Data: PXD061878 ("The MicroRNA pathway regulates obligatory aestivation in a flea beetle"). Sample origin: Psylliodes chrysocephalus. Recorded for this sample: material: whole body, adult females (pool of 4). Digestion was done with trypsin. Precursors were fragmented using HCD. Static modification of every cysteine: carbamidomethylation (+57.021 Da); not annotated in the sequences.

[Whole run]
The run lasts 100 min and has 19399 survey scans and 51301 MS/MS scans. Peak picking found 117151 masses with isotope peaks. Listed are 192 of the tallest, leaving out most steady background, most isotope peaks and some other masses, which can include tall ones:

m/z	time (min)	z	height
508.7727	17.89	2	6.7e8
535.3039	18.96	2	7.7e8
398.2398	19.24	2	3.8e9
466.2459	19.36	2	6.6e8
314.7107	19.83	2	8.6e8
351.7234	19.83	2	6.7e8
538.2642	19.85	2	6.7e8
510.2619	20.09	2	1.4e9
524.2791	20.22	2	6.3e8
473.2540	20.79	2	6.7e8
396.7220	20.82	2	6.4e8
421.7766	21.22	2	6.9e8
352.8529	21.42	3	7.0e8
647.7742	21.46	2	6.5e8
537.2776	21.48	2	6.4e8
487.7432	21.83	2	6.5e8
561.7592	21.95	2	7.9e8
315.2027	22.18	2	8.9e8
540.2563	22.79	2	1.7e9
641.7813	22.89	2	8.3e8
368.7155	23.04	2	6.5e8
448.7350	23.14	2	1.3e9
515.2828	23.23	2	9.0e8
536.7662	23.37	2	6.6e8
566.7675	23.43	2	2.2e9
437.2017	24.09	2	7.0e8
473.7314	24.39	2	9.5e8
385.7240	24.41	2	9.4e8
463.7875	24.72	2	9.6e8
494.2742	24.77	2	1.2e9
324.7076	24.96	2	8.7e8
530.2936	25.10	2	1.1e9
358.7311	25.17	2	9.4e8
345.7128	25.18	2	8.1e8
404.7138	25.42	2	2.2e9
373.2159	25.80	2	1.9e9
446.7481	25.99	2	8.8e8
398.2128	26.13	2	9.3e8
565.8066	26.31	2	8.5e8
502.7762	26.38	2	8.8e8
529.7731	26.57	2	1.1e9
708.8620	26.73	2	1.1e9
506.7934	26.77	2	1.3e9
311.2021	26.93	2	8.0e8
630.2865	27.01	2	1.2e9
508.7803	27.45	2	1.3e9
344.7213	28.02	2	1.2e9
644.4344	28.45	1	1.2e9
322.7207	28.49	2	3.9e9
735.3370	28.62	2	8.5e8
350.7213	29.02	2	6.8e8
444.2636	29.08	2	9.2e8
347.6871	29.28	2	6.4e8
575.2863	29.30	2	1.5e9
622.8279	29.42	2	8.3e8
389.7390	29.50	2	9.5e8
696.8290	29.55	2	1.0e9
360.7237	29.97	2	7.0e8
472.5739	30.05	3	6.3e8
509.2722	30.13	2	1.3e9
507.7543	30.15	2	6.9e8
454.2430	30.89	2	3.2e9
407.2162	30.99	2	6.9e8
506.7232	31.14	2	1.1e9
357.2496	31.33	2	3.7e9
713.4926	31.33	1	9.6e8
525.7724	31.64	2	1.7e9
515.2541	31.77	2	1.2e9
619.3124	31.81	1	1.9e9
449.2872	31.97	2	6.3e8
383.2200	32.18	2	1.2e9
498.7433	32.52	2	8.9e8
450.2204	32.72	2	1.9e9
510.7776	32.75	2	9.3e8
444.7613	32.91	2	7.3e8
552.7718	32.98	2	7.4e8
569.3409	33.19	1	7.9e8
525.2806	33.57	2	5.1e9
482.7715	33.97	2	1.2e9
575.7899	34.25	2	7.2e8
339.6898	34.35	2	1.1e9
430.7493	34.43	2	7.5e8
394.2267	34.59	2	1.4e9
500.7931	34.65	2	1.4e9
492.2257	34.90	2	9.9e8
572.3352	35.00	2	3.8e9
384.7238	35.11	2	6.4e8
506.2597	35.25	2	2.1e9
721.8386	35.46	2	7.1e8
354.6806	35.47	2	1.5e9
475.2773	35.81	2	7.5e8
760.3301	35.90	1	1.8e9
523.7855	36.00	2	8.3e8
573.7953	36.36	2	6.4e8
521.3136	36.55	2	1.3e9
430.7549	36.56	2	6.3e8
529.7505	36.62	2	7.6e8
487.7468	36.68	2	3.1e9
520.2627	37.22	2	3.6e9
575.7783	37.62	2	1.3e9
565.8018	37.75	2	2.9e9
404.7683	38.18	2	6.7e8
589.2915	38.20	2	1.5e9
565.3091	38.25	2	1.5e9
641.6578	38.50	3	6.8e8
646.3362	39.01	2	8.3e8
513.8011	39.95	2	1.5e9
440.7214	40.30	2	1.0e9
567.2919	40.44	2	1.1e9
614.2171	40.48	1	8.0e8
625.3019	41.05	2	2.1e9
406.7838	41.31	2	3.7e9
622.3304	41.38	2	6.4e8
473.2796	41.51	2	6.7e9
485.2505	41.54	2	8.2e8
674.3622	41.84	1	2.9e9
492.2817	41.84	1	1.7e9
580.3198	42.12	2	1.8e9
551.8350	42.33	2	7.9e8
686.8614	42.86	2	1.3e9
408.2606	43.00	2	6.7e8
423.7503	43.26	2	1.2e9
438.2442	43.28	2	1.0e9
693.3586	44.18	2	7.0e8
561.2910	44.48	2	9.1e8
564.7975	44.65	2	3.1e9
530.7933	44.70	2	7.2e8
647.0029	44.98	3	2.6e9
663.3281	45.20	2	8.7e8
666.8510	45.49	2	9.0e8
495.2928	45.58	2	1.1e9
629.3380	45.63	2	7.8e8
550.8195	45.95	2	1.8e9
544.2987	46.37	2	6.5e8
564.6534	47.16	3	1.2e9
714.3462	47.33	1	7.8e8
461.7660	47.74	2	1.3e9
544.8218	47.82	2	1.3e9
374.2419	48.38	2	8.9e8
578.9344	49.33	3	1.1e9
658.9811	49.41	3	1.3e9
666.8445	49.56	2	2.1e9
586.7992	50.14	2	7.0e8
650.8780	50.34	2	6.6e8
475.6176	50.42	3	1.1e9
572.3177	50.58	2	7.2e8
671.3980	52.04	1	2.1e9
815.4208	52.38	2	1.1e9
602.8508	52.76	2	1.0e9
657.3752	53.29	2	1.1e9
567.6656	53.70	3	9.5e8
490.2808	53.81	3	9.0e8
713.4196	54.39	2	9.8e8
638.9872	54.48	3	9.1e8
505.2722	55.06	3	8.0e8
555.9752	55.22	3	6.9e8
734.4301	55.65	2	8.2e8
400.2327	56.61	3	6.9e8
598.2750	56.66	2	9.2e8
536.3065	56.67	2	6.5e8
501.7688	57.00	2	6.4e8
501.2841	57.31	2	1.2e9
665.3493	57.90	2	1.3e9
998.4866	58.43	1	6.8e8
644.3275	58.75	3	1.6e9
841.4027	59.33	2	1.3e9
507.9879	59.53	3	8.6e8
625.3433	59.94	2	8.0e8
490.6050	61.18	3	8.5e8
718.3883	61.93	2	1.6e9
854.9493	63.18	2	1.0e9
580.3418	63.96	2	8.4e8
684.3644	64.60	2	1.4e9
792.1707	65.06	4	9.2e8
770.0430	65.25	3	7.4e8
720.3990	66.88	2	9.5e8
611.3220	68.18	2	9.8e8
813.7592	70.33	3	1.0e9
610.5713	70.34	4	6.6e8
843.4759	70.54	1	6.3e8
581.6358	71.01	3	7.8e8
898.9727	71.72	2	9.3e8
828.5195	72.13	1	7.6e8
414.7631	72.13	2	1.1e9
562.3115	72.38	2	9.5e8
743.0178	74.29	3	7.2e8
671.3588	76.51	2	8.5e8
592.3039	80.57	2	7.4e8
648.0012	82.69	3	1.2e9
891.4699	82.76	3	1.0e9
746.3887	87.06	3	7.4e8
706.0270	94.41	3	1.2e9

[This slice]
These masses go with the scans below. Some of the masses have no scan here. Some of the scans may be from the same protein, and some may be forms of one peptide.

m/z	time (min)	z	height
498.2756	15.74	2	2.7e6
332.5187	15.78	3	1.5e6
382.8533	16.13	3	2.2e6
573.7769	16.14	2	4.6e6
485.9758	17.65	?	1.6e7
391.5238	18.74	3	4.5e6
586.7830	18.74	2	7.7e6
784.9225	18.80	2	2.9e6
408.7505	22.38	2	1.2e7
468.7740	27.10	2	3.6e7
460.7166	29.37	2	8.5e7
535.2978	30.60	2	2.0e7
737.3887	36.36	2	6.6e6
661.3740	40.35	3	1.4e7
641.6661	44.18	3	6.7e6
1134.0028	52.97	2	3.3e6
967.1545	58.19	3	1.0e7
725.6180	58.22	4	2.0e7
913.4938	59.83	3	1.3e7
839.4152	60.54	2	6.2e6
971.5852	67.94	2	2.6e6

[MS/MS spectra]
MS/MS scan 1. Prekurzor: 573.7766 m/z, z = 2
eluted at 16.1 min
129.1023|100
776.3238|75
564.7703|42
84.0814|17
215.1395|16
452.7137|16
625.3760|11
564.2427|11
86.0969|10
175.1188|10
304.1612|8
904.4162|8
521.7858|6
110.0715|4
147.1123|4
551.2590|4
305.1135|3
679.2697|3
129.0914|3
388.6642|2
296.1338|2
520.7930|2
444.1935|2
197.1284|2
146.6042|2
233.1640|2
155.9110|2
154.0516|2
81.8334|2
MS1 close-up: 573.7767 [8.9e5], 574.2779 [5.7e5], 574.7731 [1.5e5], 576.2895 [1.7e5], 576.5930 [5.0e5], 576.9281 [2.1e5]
Peptide: EIKPDMEER (0.95)
Protein: non-specific serine/threonine protein kinase (PSYICH_LOCUS4557, A0A9P0CR31)
Matched peaks: 776.3238 is y(6) | 564.7703 is prec-H2O(2+) | 84.0814 is imm. K-NH3 | 215.1395 is a(2) | 452.7137 is y(7)(2+) | 564.2427 is y(4) | 86.0969 is imm. L/I | 175.1188 is y(1) | 304.1612 is y(2) | 904.4162 is y(7) | 679.2697 is y(5) | 388.6642 is y(6)(2+)

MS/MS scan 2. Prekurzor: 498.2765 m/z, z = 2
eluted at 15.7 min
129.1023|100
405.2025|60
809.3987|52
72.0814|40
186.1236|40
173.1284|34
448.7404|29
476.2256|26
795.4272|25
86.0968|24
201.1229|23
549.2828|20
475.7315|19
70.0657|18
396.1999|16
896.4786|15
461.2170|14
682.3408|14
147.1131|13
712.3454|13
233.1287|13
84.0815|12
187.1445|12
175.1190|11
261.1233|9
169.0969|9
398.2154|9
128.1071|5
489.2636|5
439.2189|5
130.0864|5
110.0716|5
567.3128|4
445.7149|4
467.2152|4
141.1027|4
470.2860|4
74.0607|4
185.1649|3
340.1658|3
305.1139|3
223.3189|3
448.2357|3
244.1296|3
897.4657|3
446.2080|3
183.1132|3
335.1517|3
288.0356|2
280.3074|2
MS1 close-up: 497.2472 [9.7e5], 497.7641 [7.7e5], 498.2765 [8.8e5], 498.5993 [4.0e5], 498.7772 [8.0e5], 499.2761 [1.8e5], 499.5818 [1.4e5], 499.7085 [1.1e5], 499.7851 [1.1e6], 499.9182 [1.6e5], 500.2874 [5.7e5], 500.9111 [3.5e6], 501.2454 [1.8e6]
Peptide: VTIDKYEK (0.99)
Protein: non-specific serine/threonine protein kinase (PSYICH_LOCUS4557, A0A9P0CR31)
Matched peaks: 129.1023 is y(1)-H2O | 72.0814 is imm. V | 173.1284 is a(2) | 448.7404 is y(7)(2+) | 795.4272 is y(6) | 86.0968 is imm. L/I | 201.1229 is b(2) | 896.4786 is y(7) | 682.3408 is y(5) | 147.1131 is y(1) | 84.0815 is imm. K-NH3 | 398.2154 is y(6)(2+) | 489.2636 is prec-H2O(2+) | 439.2189 is y(3) | 130.0864 is y(1)-NH3 | 567.3128 is y(4) | 74.0607 is imm. T | 183.1132 is b(2)-H2O

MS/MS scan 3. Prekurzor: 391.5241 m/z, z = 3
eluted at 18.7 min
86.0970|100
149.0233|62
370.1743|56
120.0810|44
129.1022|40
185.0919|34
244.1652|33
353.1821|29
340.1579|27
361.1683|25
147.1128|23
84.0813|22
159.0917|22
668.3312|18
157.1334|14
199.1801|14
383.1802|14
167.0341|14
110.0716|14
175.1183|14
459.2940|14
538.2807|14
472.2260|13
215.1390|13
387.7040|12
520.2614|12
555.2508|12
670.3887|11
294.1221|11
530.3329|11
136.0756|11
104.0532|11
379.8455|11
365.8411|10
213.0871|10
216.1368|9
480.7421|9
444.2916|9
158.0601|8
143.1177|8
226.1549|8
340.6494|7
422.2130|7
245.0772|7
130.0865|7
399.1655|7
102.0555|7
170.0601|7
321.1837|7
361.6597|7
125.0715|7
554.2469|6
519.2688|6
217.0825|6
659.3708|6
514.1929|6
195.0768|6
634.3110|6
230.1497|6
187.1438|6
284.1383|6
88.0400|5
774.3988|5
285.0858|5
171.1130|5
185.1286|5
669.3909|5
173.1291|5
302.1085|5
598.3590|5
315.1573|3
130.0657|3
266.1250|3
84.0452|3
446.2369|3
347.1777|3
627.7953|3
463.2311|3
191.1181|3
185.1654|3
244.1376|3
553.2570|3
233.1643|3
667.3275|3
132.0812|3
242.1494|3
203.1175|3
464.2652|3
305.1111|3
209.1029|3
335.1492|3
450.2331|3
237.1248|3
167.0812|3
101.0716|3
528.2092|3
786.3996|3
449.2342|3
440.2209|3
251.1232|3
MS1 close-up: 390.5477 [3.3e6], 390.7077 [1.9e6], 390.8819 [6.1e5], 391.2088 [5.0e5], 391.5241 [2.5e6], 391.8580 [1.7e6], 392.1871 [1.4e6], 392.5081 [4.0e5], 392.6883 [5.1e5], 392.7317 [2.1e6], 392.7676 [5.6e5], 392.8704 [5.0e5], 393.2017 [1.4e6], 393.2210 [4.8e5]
Peptide: DPWDEASKPK (0.99)
Protein: non-specific serine/threonine protein kinase (PSYICH_LOCUS4557, A0A9P0CR31)
Matched peaks: 129.1022 is y(1)-H2O | 185.0919 is a(2) | 244.1652 is y(2) | 353.1821 is y(9)(3+) | 147.1128 is y(1) | 84.0813 is imm. K-NH3 | 159.0917 is imm. W | 459.2940 is y(4) | 472.2260 is y(8)-NH3(2+) | 387.7040 is y(7)(2+) | 520.2614 is y(9)-H2O(2+) | 530.3329 is y(5) | 213.0871 is b(2) | 480.7421 is y(8)(2+) | 226.1549 is y(2)-H2O | 130.0865 is y(1)-NH3 | 399.1655 is b(3) | 102.0555 is imm. E | 321.1837 is y(6)-H2O(2+) | 659.3708 is y(6) | 514.1929 is b(4) | 195.0768 is b(2)-H2O | 230.1497 is y(4)(2+) | 88.0400 is a(1) | 774.3988 is y(7) | 84.0452 is imm. E-H2O | 528.2092 is int PWDE

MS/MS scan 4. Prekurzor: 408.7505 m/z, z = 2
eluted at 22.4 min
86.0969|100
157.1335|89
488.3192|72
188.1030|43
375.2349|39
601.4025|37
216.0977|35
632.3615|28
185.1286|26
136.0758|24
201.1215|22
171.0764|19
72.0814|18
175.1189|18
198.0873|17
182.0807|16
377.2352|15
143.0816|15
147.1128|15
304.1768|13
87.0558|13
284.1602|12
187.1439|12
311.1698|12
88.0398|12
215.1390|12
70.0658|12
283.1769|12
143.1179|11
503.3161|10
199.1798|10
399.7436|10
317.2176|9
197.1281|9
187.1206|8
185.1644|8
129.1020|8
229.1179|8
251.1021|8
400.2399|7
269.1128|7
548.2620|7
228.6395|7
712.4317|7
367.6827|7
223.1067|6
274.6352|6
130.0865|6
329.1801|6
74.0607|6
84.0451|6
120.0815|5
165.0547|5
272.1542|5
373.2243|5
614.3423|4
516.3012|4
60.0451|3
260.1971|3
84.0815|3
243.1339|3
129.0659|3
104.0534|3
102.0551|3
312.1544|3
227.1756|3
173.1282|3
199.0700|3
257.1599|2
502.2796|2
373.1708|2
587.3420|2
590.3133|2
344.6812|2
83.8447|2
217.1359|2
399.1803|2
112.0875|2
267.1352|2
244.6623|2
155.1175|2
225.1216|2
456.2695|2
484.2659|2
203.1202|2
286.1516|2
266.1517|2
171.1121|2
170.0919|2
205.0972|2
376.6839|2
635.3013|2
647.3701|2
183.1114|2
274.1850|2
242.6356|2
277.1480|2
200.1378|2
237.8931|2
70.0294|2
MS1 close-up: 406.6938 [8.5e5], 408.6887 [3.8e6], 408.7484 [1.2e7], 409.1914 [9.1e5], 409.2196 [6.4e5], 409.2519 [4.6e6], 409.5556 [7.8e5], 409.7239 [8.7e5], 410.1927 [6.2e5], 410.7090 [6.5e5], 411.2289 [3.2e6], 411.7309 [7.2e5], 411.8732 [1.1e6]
Peptide: NTIITVR (0.70); or another sequence or form (0.30)
Protein: non-specific serine/threonine protein kinase (PSYICH_LOCUS4557, A0A9P0CR31), if the peptide is right
Matched peaks: 86.0969 is imm. L/I | 488.3192 is y(4) | 188.1030 is a(2) | 375.2349 is y(3) | 601.4025 is y(5) | 216.0977 is b(2) | 201.1215 is int TV | 72.0814 is imm. V | 175.1189 is y(1) | 198.0873 is b(2)-H2O | 87.0558 is a(1) | 187.1439 is int TI-CO | 311.1698 is b(3)-H2O | 215.1390 is int TI | 199.1798 is int II-CO | 399.7436 is prec-H2O(2+) | 197.1281 is int TI-H2O | 400.2399 is prec-NH3(2+) | 329.1801 is b(3) | 74.0607 is imm. T | 312.1544 is b(3)-NH3 | 227.1756 is int II | 173.1282 is int TV-CO | 199.0700 is b(2)-NH3 | 257.1599 is y(2)-NH3 | 112.0875 is imm. R-NH3 | 244.6623 is y(4)(2+) | 183.1114 is int TV-H2O | 274.1850 is y(2)

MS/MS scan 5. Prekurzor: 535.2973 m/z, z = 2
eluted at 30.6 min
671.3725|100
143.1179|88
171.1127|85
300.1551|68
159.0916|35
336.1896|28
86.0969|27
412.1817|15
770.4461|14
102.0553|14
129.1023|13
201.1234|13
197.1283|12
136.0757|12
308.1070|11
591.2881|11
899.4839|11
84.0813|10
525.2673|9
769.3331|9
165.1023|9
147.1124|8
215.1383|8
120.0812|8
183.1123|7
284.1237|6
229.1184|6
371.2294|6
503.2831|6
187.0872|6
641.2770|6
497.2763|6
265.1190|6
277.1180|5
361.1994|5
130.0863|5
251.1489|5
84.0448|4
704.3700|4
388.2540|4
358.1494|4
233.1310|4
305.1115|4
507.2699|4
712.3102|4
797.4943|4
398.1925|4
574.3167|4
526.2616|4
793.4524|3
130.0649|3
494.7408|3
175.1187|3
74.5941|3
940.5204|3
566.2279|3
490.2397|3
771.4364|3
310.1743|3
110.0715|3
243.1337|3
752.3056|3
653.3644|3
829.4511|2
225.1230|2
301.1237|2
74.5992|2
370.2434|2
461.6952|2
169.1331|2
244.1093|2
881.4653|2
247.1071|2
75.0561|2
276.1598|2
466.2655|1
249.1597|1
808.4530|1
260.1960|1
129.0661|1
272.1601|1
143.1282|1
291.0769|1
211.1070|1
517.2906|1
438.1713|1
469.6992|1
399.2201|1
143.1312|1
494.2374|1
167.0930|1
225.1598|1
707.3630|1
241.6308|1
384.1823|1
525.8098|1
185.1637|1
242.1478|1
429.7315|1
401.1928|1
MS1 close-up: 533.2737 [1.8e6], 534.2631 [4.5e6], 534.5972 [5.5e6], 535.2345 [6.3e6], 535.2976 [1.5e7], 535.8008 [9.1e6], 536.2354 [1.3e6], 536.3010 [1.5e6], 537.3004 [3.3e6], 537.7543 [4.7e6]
Peptide: GIEVPADQLK (0.99)
Protein: non-specific serine/threonine protein kinase (PSYICH_LOCUS4557, A0A9P0CR31)
Matched peaks: 671.3725 is y(6) | 143.1179 is a(2) | 171.1127 is b(2) | 300.1551 is b(3) | 336.1896 is y(6)(2+) | 86.0969 is imm. L/I | 412.1817 is int PADQ | 770.4461 is y(7) | 102.0553 is imm. E | 129.1023 is y(1)-H2O | 201.1234 is int EV-CO | 197.1283 is int VP | 899.4839 is y(8) | 84.0813 is imm. K-NH3 | 525.2673 is int PADQL | 147.1124 is y(1) | 215.1383 is int IE-CO | 284.1237 is int PAD | 229.1184 is int EV | 371.2294 is y(3)-NH3 | 503.2831 is y(4) | 130.0863 is y(1)-NH3 | 84.0448 is imm. E-H2O | 388.2540 is y(3) | 574.3167 is y(5) | 243.1337 is int IE | 653.3644 is y(6)-H2O | 225.1230 is int IE-H2O | 370.2434 is y(3)-H2O | 169.1331 is int VP-CO | 881.4653 is y(8)-H2O | 260.1960 is y(2) | 272.1601 is a(3) | 211.1070 is int EV-H2O | 399.2201 is b(4) | 242.1478 is int QL

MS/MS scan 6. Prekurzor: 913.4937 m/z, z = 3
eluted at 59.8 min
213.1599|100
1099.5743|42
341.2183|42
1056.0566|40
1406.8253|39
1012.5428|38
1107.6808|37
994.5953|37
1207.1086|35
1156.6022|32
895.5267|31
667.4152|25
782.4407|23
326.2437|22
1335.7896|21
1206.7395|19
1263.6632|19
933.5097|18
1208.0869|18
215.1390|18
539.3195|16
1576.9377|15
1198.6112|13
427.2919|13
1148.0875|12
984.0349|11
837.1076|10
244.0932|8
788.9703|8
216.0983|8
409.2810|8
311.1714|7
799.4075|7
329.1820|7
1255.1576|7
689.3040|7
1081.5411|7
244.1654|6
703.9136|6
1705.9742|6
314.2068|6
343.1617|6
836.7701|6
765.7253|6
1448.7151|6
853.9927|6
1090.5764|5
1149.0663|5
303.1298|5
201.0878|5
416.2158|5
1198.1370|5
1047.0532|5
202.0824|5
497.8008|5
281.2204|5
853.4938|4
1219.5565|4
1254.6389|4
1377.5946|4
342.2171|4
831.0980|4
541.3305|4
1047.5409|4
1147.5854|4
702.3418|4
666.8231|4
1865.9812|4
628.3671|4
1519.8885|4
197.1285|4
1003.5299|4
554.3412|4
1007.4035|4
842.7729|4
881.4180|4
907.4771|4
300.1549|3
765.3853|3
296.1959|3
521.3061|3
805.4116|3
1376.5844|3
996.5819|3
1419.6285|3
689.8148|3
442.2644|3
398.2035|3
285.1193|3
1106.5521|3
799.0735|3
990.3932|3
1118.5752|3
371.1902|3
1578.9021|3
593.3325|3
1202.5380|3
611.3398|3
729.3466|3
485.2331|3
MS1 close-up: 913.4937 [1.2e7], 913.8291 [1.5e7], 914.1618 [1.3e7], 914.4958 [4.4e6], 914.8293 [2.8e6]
Peptide: LVLTNSSGTCEGIAEVIVLDKPTPPK (0.99)
Protein: non-specific serine/threonine protein kinase (PSYICH_LOCUS4557, A0A9P0CR31)
Matched peaks: 213.1599 is b(2) | 1099.5743 is y(21)(2+) | 341.2183 is y(3) | 1056.0566 is y(20)(2+) | 1406.8253 is y(13) | 1012.5428 is y(19)(2+) | 1107.6808 is y(10) | 994.5953 is y(9) | 1207.1086 is y(23)(2+) | 1156.6022 is y(22)(2+) | 895.5267 is y(8) | 667.4152 is y(6) | 782.4407 is y(7) | 326.2437 is b(3) | 1335.7896 is y(12) | 1206.7395 is y(11) | 1263.6632 is y(24)(2+) | 933.5097 is y(17)(2+) | 215.1390 is int LT | 539.3195 is y(5) | 1576.9377 is y(15) | 1198.6112 is y(23)-NH3(2+) | 427.2919 is b(4) | 1148.0875 is y(22)-NH3(2+) | 984.0349 is y(18)(2+) | 788.9703 is y(15)(2+) | 216.0983 is int TN | 409.2810 is b(4)-H2O | 311.1714 is int LTN-H2O | 329.1820 is int LTN | 1255.1576 is y(24)-NH3(2+) | 244.1654 is y(2) | 703.9136 is y(13)(2+) | 1705.9742 is y(16) | 314.2068 is int VLT | 853.9927 is y(16)(2+) iso1 | 1090.5764 is y(21)-H2O(2+) | 303.1298 is int TNS | 201.0878 is int AE | 416.2158 is int LTNS | 1047.0532 is y(20)-H2O(2+) | 202.0824 is int NS | 497.8008 is y(9)(2+) | 853.4938 is y(16)(2+) | 1219.5565 is b(12) | 541.3305 is b(5) | 1047.5409 is y(20)-NH3(2+) | 1147.5854 is y(22)-H2O(2+) | 628.3671 is b(6) | 197.1285 is int LT-H2O | 1003.5299 is y(19)-H2O(2+) | 554.3412 is y(10)(2+) | 842.7729 is y(24)(3+) | 300.1549 is int EGI | 296.1959 is int VLT-H2O | 521.3061 is y(5)-H2O | 442.2644 is y(4) | 285.1193 is int TNS-H2O | 371.1902 is int EGIA | 1202.5380 is b(12)-NH3 | 611.3398 is b(6)-NH3

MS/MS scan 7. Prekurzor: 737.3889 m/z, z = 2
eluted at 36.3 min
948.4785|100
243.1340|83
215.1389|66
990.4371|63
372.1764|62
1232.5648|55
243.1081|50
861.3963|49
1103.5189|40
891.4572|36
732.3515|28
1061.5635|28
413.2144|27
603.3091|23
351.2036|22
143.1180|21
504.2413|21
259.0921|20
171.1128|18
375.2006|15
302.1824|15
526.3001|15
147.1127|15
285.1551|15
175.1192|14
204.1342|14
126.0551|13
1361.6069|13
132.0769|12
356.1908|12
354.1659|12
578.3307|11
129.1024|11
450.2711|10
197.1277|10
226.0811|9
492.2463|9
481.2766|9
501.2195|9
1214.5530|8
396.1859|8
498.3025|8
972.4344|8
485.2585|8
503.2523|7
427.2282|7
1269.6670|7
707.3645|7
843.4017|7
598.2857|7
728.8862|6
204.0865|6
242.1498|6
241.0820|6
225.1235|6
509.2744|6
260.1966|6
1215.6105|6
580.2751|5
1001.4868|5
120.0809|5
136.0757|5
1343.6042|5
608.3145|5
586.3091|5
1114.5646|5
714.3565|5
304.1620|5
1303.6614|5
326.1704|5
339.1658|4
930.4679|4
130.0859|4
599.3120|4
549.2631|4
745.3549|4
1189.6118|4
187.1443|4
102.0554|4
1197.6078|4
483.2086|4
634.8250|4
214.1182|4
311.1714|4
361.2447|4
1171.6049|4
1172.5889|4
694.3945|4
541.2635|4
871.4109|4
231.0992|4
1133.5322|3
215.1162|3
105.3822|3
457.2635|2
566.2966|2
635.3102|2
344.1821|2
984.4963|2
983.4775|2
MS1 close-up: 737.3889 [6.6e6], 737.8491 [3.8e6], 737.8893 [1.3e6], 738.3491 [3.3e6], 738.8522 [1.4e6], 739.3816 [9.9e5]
Peptide: AVNQLGPSEGAVFGK (0.99)
Protein: non-specific serine/threonine protein kinase (PSYICH_LOCUS4557, A0A9P0CR31)
Matched peaks: 948.4785 is y(10) | 891.4572 is y(9) | 1061.5635 is y(11) | 413.2144 is b(4) | 351.2036 is y(3) | 143.1180 is a(2) | 171.1128 is b(2) | 375.2006 is int GAVF | 526.3001 is b(5) | 147.1127 is y(1) | 285.1551 is b(3) | 204.1342 is y(2) | 356.1908 is int NQL | 578.3307 is y(6) | 129.1024 is y(1)-H2O | 450.2711 is y(4) | 396.1859 is b(4)-NH3 | 498.3025 is a(5) | 509.2744 is b(5)-NH3 | 120.0809 is imm. F | 586.3091 is y(12)-H2O(2+) | 1303.6614 is y(13) | 930.4679 is y(10)-H2O | 130.0859 is y(1)-NH3 | 1189.6118 is y(12) | 102.0554 is imm. E | 1171.6049 is y(12)-H2O | 1172.5889 is y(12)-NH3 | 541.2635 is int PSEGAV | 566.2966 is b(6)-NH3

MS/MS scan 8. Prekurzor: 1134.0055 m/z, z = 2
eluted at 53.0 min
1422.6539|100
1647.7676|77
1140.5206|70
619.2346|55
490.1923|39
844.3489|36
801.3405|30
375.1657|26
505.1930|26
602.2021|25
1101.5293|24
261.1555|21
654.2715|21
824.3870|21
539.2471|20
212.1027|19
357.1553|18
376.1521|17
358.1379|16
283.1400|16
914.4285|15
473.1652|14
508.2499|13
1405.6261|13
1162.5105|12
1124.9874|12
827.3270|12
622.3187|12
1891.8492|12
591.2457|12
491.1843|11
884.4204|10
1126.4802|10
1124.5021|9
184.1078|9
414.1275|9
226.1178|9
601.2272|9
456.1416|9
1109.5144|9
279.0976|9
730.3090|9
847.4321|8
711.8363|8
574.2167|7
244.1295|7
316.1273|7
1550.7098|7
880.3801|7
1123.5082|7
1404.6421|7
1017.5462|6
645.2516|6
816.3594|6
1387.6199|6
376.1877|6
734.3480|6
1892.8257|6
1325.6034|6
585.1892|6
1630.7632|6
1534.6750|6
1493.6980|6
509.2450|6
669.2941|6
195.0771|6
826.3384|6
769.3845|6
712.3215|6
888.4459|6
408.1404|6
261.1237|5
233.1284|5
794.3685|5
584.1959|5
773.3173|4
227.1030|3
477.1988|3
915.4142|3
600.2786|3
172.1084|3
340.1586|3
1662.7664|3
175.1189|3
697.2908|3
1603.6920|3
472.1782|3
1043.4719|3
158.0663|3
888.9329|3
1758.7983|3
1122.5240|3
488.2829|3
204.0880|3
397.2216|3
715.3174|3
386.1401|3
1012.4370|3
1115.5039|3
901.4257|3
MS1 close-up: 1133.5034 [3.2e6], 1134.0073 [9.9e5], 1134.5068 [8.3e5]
Peptide: NPYDEPGAPGQPEIFDYDNK as its M+1 isotope (0.99)
Protein: non-specific serine/threonine protein kinase (PSYICH_LOCUS4557, A0A9P0CR31)
Matched peaks: 1422.6539 is y(12) | 1647.7676 is y(15) | 1140.5206 is y(9) | 619.2346 is b(5) | 490.1923 is b(4) | 844.3489 is b(8) | 801.3405 is y(6) | 375.1657 is b(3) | 505.1930 is int PYDE | 602.2021 is b(5)-NH3 | 261.1555 is y(2) | 654.2715 is y(5) | 824.3870 is y(15)(2+) | 539.2471 is y(4) | 212.1027 is b(2) | 357.1553 is b(3)-H2O | 376.1521 is int PYD | 358.1379 is b(3)-NH3 | 283.1400 is int PGQ | 914.4285 is y(7) | 473.1652 is b(4)-NH3 | 508.2499 is int PGAPGQ | 1405.6261 is y(12)-NH3 | 1124.9874 is prec-NH3(2+) | 827.3270 is b(8)-NH3 | 622.3187 is int PGQPEI | 1891.8492 is y(17) | 591.2457 is a(5) | 1126.4802 is b(11) | 1124.5021 is prec-H2O(2+) | 184.1078 is a(2) | 226.1178 is int QP | 601.2272 is b(5)-H2O | 279.0976 is int YD | 711.8363 is y(12)(2+) | 244.1295 is y(2)-NH3 | 1550.7098 is y(14) | 1123.5082 is y(9)-NH3 | 1404.6421 is y(12)-H2O | 376.1877 is y(3) | 1325.6034 is y(11) | 1630.7632 is y(15)-NH3 | 1493.6980 is y(13) | 195.0771 is b(2)-NH3 | 826.3384 is b(8)-H2O | 408.1404 is int YDE | 261.1237 is int PY | 233.1284 is int PY-CO | 773.3173 is b(7) | 227.1030 is int EP | 472.1782 is b(4)-H2O | 1043.4719 is y(8) | 1758.7983 is y(16)-H2O | 1122.5240 is y(9)-H2O

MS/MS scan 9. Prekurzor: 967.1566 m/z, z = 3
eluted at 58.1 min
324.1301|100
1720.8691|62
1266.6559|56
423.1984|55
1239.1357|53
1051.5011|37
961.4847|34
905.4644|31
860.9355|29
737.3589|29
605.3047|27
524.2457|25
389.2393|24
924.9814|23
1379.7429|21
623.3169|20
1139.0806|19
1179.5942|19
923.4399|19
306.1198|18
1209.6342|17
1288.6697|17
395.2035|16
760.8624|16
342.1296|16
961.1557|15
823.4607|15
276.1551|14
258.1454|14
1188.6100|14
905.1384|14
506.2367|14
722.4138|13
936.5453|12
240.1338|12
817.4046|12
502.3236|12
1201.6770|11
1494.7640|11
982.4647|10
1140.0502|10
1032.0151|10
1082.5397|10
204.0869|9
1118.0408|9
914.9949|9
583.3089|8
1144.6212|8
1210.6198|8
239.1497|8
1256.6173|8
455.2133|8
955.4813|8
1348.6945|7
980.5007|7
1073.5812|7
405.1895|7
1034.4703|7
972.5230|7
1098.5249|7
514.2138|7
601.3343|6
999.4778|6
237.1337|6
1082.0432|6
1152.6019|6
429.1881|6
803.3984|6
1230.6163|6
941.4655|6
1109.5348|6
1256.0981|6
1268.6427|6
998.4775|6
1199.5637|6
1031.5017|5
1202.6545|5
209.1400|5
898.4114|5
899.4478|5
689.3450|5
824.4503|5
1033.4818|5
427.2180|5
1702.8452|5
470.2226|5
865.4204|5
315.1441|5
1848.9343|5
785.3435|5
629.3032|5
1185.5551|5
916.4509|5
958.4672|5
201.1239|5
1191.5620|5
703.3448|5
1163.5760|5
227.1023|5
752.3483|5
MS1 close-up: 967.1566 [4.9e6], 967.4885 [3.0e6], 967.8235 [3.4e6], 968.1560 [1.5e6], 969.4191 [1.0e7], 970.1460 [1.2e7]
Peptide: ADHVTVNWQKPEDIGGTDLTGYILEK (0.99)
Protein: non-specific serine/threonine protein kinase (PSYICH_LOCUS4557, A0A9P0CR31)
Matched peaks: 324.1301 is b(3) | 1720.8691 is y(16) | 1266.6559 is y(12) | 423.1984 is b(4) | 1239.1357 is y(22)(2+) | 1051.5011 is b(9) | 961.4847 is prec-NH3(3+) | 860.9355 is y(16)(2+) | 737.3589 is b(7) | 605.3047 is b(6)-H2O | 524.2457 is b(5) | 389.2393 is y(3) | 924.9814 is y(17)(2+) | 1379.7429 is y(13) | 623.3169 is b(6) | 1139.0806 is y(20)(2+) | 1179.5942 is b(10) | 923.4399 is b(8) | 306.1198 is b(3)-H2O | 1209.6342 is y(11) | 1288.6697 is y(23)(2+) | 395.2035 is a(4) | 760.8624 is b(13)(2+) | 342.1296 is int PED | 961.1557 is prec-H2O(3+) | 823.4607 is y(7) | 276.1551 is y(2) | 258.1454 is y(2)-H2O | 1188.6100 is y(21)(2+) | 905.1384 is y(24)(3+) | 506.2367 is b(5)-H2O | 722.4138 is y(6) | 936.5453 is y(8) | 817.4046 is b(14)(2+) | 502.3236 is y(4) | 1494.7640 is y(14) | 982.4647 is b(18)(2+) | 1082.5397 is y(19)(2+) iso1 | 1118.0408 is b(21)(2+) | 455.2133 is int PEDI | 1348.6945 is y(24)-NH3(2+) | 980.5007 is y(18)-NH3(2+) | 405.1895 is b(4)-H2O | 1034.4703 is b(9)-NH3 | 237.1337 is int HV | 1082.0432 is y(19)(2+) | 1152.6019 is y(10) | 429.1881 is int NWQ | 803.3984 is y(15)-H2O(2+) | 1230.6163 is y(22)-NH3(2+) | 1109.5348 is b(21)-NH3(2+) | 1256.0981 is b(23)(2+) | 1199.5637 is b(22)(2+) | 209.1400 is int HV-CO | 1033.4818 is b(9)-H2O | 1702.8452 is y(16)-H2O | 470.2226 is int KPED | 865.4204 is b(16)-H2O(2+) | 315.1441 is int WQ | 1848.9343 is y(17) | 201.1239 is int VT | 703.3448 is b(12)(2+) | 227.1023 is int PE | 752.3483 is b(13)-NH3(2+)

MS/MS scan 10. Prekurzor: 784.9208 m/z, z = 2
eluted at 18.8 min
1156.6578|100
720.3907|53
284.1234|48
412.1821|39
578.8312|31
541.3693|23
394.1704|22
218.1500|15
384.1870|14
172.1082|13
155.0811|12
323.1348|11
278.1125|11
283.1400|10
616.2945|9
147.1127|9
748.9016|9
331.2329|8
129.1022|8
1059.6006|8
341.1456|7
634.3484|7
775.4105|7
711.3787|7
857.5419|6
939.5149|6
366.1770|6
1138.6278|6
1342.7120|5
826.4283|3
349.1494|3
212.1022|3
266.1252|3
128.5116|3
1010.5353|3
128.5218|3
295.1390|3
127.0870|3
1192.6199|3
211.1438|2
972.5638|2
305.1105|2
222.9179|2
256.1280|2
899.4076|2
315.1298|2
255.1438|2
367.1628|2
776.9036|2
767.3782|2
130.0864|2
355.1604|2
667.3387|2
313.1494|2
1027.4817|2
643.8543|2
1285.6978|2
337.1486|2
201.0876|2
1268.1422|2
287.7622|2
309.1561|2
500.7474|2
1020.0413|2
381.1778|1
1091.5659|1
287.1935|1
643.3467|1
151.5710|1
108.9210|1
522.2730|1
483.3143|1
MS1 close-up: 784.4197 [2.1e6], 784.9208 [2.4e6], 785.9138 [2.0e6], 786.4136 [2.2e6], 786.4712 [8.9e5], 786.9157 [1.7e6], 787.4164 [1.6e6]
Peptide: AGPGEPSDSTKPIIAK as its M+1 isotope (0.99)
Protein: non-specific serine/threonine protein kinase (PSYICH_LOCUS4557, A0A9P0CR31)
Matched peaks: 1156.6578 is y(11) | 720.3907 is y(14)(2+) | 284.1234 is int PGE | 412.1821 is b(5) | 578.8312 is y(11)(2+) | 541.3693 is y(5) | 394.1704 is b(5)-H2O | 218.1500 is y(2) | 384.1870 is a(5) | 155.0811 is int GP | 283.1400 is b(4) | 616.2945 is int PSDSTK | 147.1127 is y(1) | 748.9016 is y(15)(2+) | 331.2329 is y(3) | 129.1022 is y(1)-H2O | 1059.6006 is y(10) | 341.1456 is int GPGE | 634.3484 is y(12)-H2O(2+) | 775.4105 is prec-H2O(2+) | 857.5419 is y(8) | 1342.7120 is y(13) | 212.1022 is int GPG | 127.0870 is int GP-CO | 211.1438 is int PI | 972.5638 is y(9) | 255.1438 is a(4) | 130.0864 is y(1)-NH3 | 667.3387 is b(14)-NH3(2+) | 643.8543 is y(12)(2+) iso1 | 1285.6978 is y(12) | 381.1778 is int PGEP | 643.3467 is y(12)(2+)

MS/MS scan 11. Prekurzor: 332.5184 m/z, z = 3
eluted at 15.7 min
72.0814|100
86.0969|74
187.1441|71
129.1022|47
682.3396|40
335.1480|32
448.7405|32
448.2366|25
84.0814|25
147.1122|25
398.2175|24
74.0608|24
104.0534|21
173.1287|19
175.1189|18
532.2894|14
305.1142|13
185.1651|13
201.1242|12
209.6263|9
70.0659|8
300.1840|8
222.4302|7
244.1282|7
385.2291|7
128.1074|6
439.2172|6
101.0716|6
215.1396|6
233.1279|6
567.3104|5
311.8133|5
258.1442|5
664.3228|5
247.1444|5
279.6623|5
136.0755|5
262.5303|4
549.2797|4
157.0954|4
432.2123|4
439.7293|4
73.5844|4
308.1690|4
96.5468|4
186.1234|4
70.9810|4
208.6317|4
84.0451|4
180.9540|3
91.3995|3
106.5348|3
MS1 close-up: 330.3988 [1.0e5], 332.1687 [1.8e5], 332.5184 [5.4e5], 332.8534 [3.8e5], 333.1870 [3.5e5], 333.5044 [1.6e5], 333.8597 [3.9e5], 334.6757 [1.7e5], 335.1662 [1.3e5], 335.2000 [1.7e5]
Same neutral mass as scan 2, at another charge and at about the same time. Shared peaks include scan 2's b(2), y(1), y(3), y(4), y(5), y(6)(2+) and y(7)(2+).
Peptide: VTIDKYEK (0.99)
Protein: non-specific serine/threonine protein kinase (PSYICH_LOCUS4557, A0A9P0CR31)
Matched peaks: 72.0814 is imm. V | 86.0969 is imm. L/I | 187.1441 is int TI-CO | 129.1022 is y(1)-H2O | 682.3396 is y(5) | 448.7405 is y(7)(2+) | 84.0814 is imm. K-NH3 | 147.1122 is y(1) | 398.2175 is y(6)(2+) | 74.0608 is y(1)(2+) | 173.1287 is a(2) | 201.1242 is b(2) | 244.1282 is int DK | 439.2172 is y(3) | 215.1396 is int TI | 567.3104 is y(4) | 258.1442 is y(2)-H2O | 664.3228 is y(5)-H2O | 136.0755 is imm. Y | 439.7293 is y(7)-H2O(2+) | 84.0451 is imm. E-H2O

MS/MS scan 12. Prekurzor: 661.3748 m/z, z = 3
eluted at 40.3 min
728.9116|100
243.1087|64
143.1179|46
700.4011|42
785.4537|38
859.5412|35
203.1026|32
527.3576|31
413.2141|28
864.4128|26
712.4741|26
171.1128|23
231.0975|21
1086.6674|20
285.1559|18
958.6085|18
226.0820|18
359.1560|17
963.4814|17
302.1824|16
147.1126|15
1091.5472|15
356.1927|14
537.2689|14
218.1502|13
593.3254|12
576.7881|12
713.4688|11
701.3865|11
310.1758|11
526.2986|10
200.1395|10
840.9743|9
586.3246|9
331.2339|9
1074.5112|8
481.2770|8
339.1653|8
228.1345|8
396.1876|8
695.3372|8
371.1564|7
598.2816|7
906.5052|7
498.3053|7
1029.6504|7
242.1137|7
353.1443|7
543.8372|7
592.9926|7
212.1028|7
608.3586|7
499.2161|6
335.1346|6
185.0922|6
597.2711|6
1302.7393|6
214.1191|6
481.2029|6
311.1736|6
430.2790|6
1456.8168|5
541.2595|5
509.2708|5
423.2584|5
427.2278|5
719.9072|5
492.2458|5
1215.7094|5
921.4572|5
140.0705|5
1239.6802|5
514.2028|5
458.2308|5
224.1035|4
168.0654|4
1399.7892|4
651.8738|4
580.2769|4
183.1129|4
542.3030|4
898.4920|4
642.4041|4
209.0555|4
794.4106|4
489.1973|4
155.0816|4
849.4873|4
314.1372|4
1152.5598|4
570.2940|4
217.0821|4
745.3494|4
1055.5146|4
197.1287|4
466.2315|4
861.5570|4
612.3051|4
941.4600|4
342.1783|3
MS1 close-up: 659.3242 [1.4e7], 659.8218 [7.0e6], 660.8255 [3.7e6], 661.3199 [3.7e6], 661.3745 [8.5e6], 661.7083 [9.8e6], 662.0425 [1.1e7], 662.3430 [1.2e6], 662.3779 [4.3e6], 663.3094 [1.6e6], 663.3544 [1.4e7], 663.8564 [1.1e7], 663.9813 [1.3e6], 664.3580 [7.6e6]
Against scan 7, the neutral mass is about 508.34 Da heavier. Shared peaks include scan 7's b(2), b(3), b(4), b(5) and y(1). Moved by the same mass: that scan's y(2) to 712.4741 (y(7) here), y(3) to 859.5412 (y(8) here), y(4) to 958.6085 (y(9) here), y(6) to 1086.6674 (y(11) here), y(9) to 1399.7892 (y(14) here).
Peptide: AVNQLGPSEGAVFGKPVLAK (0.99)
Protein: non-specific serine/threonine protein kinase (PSYICH_LOCUS4557, A0A9P0CR31)
Matched peaks: 728.9116 is y(15)(2+) | 243.1087 is int NQ | 143.1179 is a(2) | 700.4011 is y(14)(2+) | 785.4537 is y(16)(2+) | 859.5412 is y(8) | 527.3576 is y(5) | 413.2141 is b(4) | 712.4741 is y(7) | 171.1128 is b(2) | 1086.6674 is y(11) | 285.1559 is b(3) | 958.6085 is y(9) | 147.1126 is y(1) | 356.1927 is int NQL | 218.1502 is y(2) | 526.2986 is b(5) | 200.1395 is y(2)-H2O | 840.9743 is y(17)-NH3(2+) | 331.2339 is y(3) | 228.1345 is int GAV | 396.1876 is b(4)-NH3 | 371.1564 is int GPSE | 906.5052 is y(18)(2+) | 498.3053 is a(5) | 1029.6504 is y(10) | 242.1137 is int GPS | 543.8372 is y(11)(2+) | 608.3586 is y(12)(2+) | 185.0922 is int PS | 1302.7393 is y(13) | 214.1191 is int VN | 1456.8168 is y(15) | 541.2595 is int PSEGAV | 509.2708 is b(5)-NH3 | 719.9072 is y(15)-H2O(2+) | 1215.7094 is y(12) | 224.1035 is int GPS-H2O | 1399.7892 is y(14) | 651.8738 is y(13)(2+) | 155.0816 is int GP | 849.4873 is y(17)(2+) | 314.1372 is int PSE | 217.0821 is int SE | 197.1287 is int PV | 342.1783 is int VNQ
Probable co-eluting peptide: TEQVYDYLYK, charge 2, m/z 661.32; its peaks: 231.0975 is b(2) | 310.1758 is y(2) | 359.1560 is b(3) | 423.2584 is y(3) | 586.3246 is y(4) | 864.4128 is y(6) | 963.4814 is y(7) | 1091.5472 is y(8)

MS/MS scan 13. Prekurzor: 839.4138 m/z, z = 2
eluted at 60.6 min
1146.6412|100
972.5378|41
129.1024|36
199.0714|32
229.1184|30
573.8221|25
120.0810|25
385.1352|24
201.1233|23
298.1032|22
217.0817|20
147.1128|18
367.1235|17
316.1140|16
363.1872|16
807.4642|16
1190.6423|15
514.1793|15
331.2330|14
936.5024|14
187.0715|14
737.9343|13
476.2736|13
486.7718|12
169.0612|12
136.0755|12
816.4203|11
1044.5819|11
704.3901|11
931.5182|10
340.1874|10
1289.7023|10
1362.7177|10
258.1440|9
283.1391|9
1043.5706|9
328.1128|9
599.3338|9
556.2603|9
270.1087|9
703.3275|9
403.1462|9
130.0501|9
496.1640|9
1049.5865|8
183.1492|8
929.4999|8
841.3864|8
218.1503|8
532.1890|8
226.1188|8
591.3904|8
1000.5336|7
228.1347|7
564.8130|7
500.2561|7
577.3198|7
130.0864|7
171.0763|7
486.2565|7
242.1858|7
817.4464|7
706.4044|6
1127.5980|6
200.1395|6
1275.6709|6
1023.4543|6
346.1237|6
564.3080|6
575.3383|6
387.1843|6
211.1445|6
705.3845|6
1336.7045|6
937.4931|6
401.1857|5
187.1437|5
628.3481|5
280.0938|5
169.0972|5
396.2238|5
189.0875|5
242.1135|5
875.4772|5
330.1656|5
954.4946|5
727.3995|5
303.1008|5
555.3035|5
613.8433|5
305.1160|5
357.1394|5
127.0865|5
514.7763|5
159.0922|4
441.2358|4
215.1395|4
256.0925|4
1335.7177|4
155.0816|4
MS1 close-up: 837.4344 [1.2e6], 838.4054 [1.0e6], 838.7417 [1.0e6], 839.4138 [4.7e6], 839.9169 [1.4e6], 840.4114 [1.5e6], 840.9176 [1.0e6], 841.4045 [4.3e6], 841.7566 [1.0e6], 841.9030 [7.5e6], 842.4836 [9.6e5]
Peptide: EGESEPLETDFILAK (0.99)
Protein: non-specific serine/threonine protein kinase (PSYICH_LOCUS4557, A0A9P0CR31)
Matched peaks: 1146.6412 is y(10) | 129.1024 is y(1)-H2O | 573.8221 is y(10)(2+) | 120.0810 is imm. F | 385.1352 is b(4)-H2O | 201.1233 is y(2)-NH3 | 298.1032 is b(3)-H2O | 147.1128 is y(1) | 316.1140 is b(3) | 807.4642 is y(7) | 514.1793 is b(5)-H2O | 331.2330 is y(3) | 936.5024 is y(8) | 187.0715 is b(2) | 169.0612 is b(2)-H2O | 340.1874 is int EPL | 1362.7177 is y(12) | 328.1128 is int ESE-H2O | 556.2603 is int PLETD | 703.3275 is int PLETDF | 403.1462 is b(4) | 1049.5865 is y(9) | 218.1503 is y(2) | 532.1890 is b(5) | 591.3904 is y(5) | 564.8130 is y(10)-H2O(2+) | 130.0864 is y(1)-NH3 | 200.1395 is y(2)-H2O | 1275.6709 is y(11) | 346.1237 is int ESE | 441.2358 is int PLET

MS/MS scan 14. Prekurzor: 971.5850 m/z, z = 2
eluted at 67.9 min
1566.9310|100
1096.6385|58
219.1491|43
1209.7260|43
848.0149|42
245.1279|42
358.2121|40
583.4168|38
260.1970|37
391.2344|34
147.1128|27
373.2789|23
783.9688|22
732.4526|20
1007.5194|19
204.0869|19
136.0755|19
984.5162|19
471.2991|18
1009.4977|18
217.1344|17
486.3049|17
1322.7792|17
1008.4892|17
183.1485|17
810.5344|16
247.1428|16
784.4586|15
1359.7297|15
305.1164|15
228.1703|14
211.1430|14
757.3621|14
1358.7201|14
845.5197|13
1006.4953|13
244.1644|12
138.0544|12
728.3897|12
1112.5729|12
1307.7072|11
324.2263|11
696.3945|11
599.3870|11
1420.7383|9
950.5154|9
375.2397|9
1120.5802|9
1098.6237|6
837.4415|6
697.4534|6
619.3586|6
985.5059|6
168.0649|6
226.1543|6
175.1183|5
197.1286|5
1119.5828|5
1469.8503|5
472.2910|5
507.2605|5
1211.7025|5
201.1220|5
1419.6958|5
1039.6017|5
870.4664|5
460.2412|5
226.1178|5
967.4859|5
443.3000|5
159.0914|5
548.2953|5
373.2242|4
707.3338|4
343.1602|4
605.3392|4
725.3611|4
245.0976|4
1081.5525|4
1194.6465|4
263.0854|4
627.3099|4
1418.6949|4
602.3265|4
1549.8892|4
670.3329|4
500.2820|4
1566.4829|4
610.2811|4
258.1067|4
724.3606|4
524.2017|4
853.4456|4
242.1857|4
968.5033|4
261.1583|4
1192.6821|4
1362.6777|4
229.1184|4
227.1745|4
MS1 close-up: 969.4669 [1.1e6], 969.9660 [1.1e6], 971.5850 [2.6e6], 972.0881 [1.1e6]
Peptide: FVKPFIIGNDLNPIIIK as its M+1 isotope (0.99)
Protein: non-specific serine/threonine protein kinase (PSYICH_LOCUS4557, A0A9P0CR31)
Matched peaks: 1566.9310 is y(14) | 1096.6385 is y(10) | 219.1491 is a(2) | 1209.7260 is y(11) | 848.0149 is y(15)(2+) | 245.1279 is int PF | 358.2121 is b(3)-NH3 | 583.4168 is y(5) | 260.1970 is y(2) | 147.1128 is y(1) | 373.2789 is y(3) | 783.9688 is y(14)(2+) | 732.4526 is b(6) | 471.2991 is int PFII | 217.1344 is int PF-CO | 486.3049 is int KPFI | 1322.7792 is y(12) | 183.1485 is int PI-CO | 810.5344 is y(7) | 247.1428 is b(2) | 1359.7297 is b(12) iso1 | 228.1703 is int VK | 211.1430 is int PI | 1358.7201 is b(12) | 845.5197 is b(7) | 728.3897 is b(13)(2+) | 324.2263 is int PII | 375.2397 is b(3) | 697.4534 is y(6) | 619.3586 is b(5) | 226.1543 is int KP | 1469.8503 is y(13) | 472.2910 is b(4) | 201.1220 is int DL-CO | 1039.6017 is y(9) | 373.2242 is int KPF | 343.1602 is int NDL | 602.3265 is b(5)-NH3 | 1549.8892 is y(14)-NH3 | 500.2820 is b(9)-NH3(2+) | 242.1857 is y(2)-H2O | 261.1583 is int FI | 1192.6821 is y(11)-NH3 | 229.1184 is int DL | 227.1745 is int II

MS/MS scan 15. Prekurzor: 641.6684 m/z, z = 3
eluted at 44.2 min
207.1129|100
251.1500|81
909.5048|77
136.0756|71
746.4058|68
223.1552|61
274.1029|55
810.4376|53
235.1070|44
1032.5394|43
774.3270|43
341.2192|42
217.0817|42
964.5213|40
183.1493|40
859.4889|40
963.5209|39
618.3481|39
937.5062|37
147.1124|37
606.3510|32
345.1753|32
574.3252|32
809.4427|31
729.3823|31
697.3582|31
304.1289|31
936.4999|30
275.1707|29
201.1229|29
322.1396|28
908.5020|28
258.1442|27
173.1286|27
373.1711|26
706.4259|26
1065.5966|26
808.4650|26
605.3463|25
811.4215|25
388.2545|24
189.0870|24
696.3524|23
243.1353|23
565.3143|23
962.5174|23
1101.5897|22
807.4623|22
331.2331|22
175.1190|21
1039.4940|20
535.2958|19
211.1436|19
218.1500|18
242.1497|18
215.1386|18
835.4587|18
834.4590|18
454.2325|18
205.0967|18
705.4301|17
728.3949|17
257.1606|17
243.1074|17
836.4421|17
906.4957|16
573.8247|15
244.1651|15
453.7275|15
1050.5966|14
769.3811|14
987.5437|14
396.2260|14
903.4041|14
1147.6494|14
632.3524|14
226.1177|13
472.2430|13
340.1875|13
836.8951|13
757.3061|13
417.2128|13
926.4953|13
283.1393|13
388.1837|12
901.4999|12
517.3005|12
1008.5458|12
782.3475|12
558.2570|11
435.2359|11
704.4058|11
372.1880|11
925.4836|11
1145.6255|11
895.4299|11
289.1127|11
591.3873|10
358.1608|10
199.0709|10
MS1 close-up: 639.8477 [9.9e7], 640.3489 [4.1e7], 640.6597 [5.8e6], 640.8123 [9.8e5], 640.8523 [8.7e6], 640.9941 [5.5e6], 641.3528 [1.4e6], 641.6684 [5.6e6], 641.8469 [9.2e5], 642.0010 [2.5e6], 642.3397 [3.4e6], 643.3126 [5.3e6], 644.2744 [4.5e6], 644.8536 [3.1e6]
Peptide: NKEGESEPLETDFILAK as its M+3 isotope (0.90)
Protein: non-specific serine/threonine protein kinase (PSYICH_LOCUS4557, A0A9P0CR31)
Matched peaks: 774.3270 is b(7) | 937.5062 is y(8) iso1 | 147.1124 is y(1) | 574.3252 is y(10)(2+) iso1 | 936.4999 is y(8) | 201.1229 is y(2)-NH3 | 808.4650 is y(7) iso1 | 565.3143 is y(10)-NH3(2+) | 807.4623 is y(7) | 331.2331 is y(3) | 218.1500 is y(2) | 573.8247 is y(10)(2+) | 226.1177 is b(2)-NH3 | 757.3061 is b(7)-NH3 | 558.2570 is b(5) | 372.1880 is b(3) | 591.3873 is y(5)

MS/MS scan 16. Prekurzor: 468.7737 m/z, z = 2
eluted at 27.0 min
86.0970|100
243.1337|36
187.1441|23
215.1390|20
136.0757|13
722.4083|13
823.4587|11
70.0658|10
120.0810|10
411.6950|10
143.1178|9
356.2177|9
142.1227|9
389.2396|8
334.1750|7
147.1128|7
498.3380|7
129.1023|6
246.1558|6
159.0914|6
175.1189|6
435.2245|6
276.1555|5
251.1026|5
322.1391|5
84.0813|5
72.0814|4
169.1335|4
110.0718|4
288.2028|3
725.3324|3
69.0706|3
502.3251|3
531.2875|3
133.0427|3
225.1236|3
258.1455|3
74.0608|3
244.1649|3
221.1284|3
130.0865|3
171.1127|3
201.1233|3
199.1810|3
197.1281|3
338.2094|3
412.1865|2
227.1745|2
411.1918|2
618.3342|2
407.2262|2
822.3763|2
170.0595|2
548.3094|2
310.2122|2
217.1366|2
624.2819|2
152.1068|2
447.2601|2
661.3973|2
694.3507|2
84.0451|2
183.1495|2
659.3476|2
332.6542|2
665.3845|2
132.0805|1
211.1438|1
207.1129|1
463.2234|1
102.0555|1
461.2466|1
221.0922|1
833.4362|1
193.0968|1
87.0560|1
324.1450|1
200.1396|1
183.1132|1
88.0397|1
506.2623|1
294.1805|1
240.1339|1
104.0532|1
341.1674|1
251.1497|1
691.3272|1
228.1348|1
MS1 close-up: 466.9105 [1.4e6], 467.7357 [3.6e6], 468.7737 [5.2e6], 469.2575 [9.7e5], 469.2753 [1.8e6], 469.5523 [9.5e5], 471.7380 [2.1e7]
Peptide: ITGYIIEK (0.50); or LTGYILEK (0.50)
Protein: non-specific serine/threonine protein kinase (PSYICH_LOCUS4557, A0A9P0CR31)
Matched peaks for the first candidate: 86.0970 is imm. L/I | 243.1337 is int IE | 187.1441 is a(2) | 215.1390 is b(2) | 136.0757 is imm. Y | 722.4083 is y(6) | 823.4587 is y(7) | 356.2177 is int IIE | 389.2396 is y(3) | 334.1750 is int GYI | 147.1128 is y(1) | 129.1023 is y(1)-H2O | 435.2245 is b(4) | 276.1555 is y(2) | 322.1391 is int TGY | 84.0813 is imm. K-NH3 | 502.3251 is y(4) | 225.1236 is int IE-H2O | 258.1455 is y(2)-H2O | 74.0608 is imm. T | 244.1649 is a(3) | 130.0865 is y(1)-NH3 | 199.1810 is int II-CO | 197.1281 is b(2)-H2O | 338.2094 is int IIE-H2O | 227.1745 is int II | 407.2262 is a(4) | 548.3094 is b(5) | 447.2601 is int GYII | 661.3973 is b(6) | 84.0451 is imm. E-H2O | 665.3845 is y(5) | 102.0555 is imm. E | 221.0922 is int GY | 193.0968 is int GY-CO

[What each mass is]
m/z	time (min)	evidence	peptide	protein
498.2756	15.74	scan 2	VTIDKYEK	non-specific serine/threonine protein kinase (A0A9P0CR31)
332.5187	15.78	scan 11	VTIDKYEK	non-specific serine/threonine protein kinase (A0A9P0CR31)
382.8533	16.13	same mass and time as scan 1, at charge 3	EIKPDMEER	non-specific serine/threonine protein kinase (A0A9P0CR31)
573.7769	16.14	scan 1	EIKPDMEER	non-specific serine/threonine protein kinase (A0A9P0CR31)
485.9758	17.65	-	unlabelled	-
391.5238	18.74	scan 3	DPWDEASKPK	non-specific serine/threonine protein kinase (A0A9P0CR31)
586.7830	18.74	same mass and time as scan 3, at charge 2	DPWDEASKPK	non-specific serine/threonine protein kinase (A0A9P0CR31)
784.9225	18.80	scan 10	AGPGEPSDSTKPIIAK as its M+1 isotope	non-specific serine/threonine protein kinase (A0A9P0CR31)
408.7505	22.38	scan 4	NTIITVR (uncertain)	non-specific serine/threonine protein kinase (A0A9P0CR31), if the peptide is right
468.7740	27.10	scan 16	ITGYIIEK (I or L uncertain)	non-specific serine/threonine protein kinase (A0A9P0CR31)
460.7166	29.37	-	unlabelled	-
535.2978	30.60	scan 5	GIEVPADQLK	non-specific serine/threonine protein kinase (A0A9P0CR31)
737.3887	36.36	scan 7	AVNQLGPSEGAVFGK	non-specific serine/threonine protein kinase (A0A9P0CR31)
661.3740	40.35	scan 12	AVNQLGPSEGAVFGKPVLAK	non-specific serine/threonine protein kinase (A0A9P0CR31)
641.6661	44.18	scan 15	NKEGESEPLETDFILAK as its M+3 isotope	non-specific serine/threonine protein kinase (A0A9P0CR31)
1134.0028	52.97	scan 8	NPYDEPGAPGQPEIFDYDNK as its M+1 isotope	non-specific serine/threonine protein kinase (A0A9P0CR31)
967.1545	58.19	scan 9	ADHVTVNWQKPEDIGGTDLTGYILEK	non-specific serine/threonine protein kinase (A0A9P0CR31)
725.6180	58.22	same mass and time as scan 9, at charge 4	ADHVTVNWQKPEDIGGTDLTGYILEK	non-specific serine/threonine protein kinase (A0A9P0CR31)
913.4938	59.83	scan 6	LVLTNSSGTCEGIAEVIVLDKPTPPK	non-specific serine/threonine protein kinase (A0A9P0CR31)
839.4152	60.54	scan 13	EGESEPLETDFILAK	non-specific serine/threonine protein kinase (A0A9P0CR31)
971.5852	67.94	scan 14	FVKPFIIGNDLNPIIIK as its M+1 isotope	non-specific serine/threonine protein kinase (A0A9P0CR31)

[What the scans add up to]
- Scans 1, 2, 3, 5, 6, 7, 8, 9, 10, 11, 12, 13, 14, 15 and 16: 14 peptides of non-specific serine/threonine protein kinase (PSYICH_LOCUS4557, A0A9P0CR31). These scans cover residues 2142-2171, 2216-2225, 2247-2262, 2265-2281, 2308-2324, 2343-2368, 2377-2402 and 2442-2478 of its 8904 residues. Scan 4 may belong here too.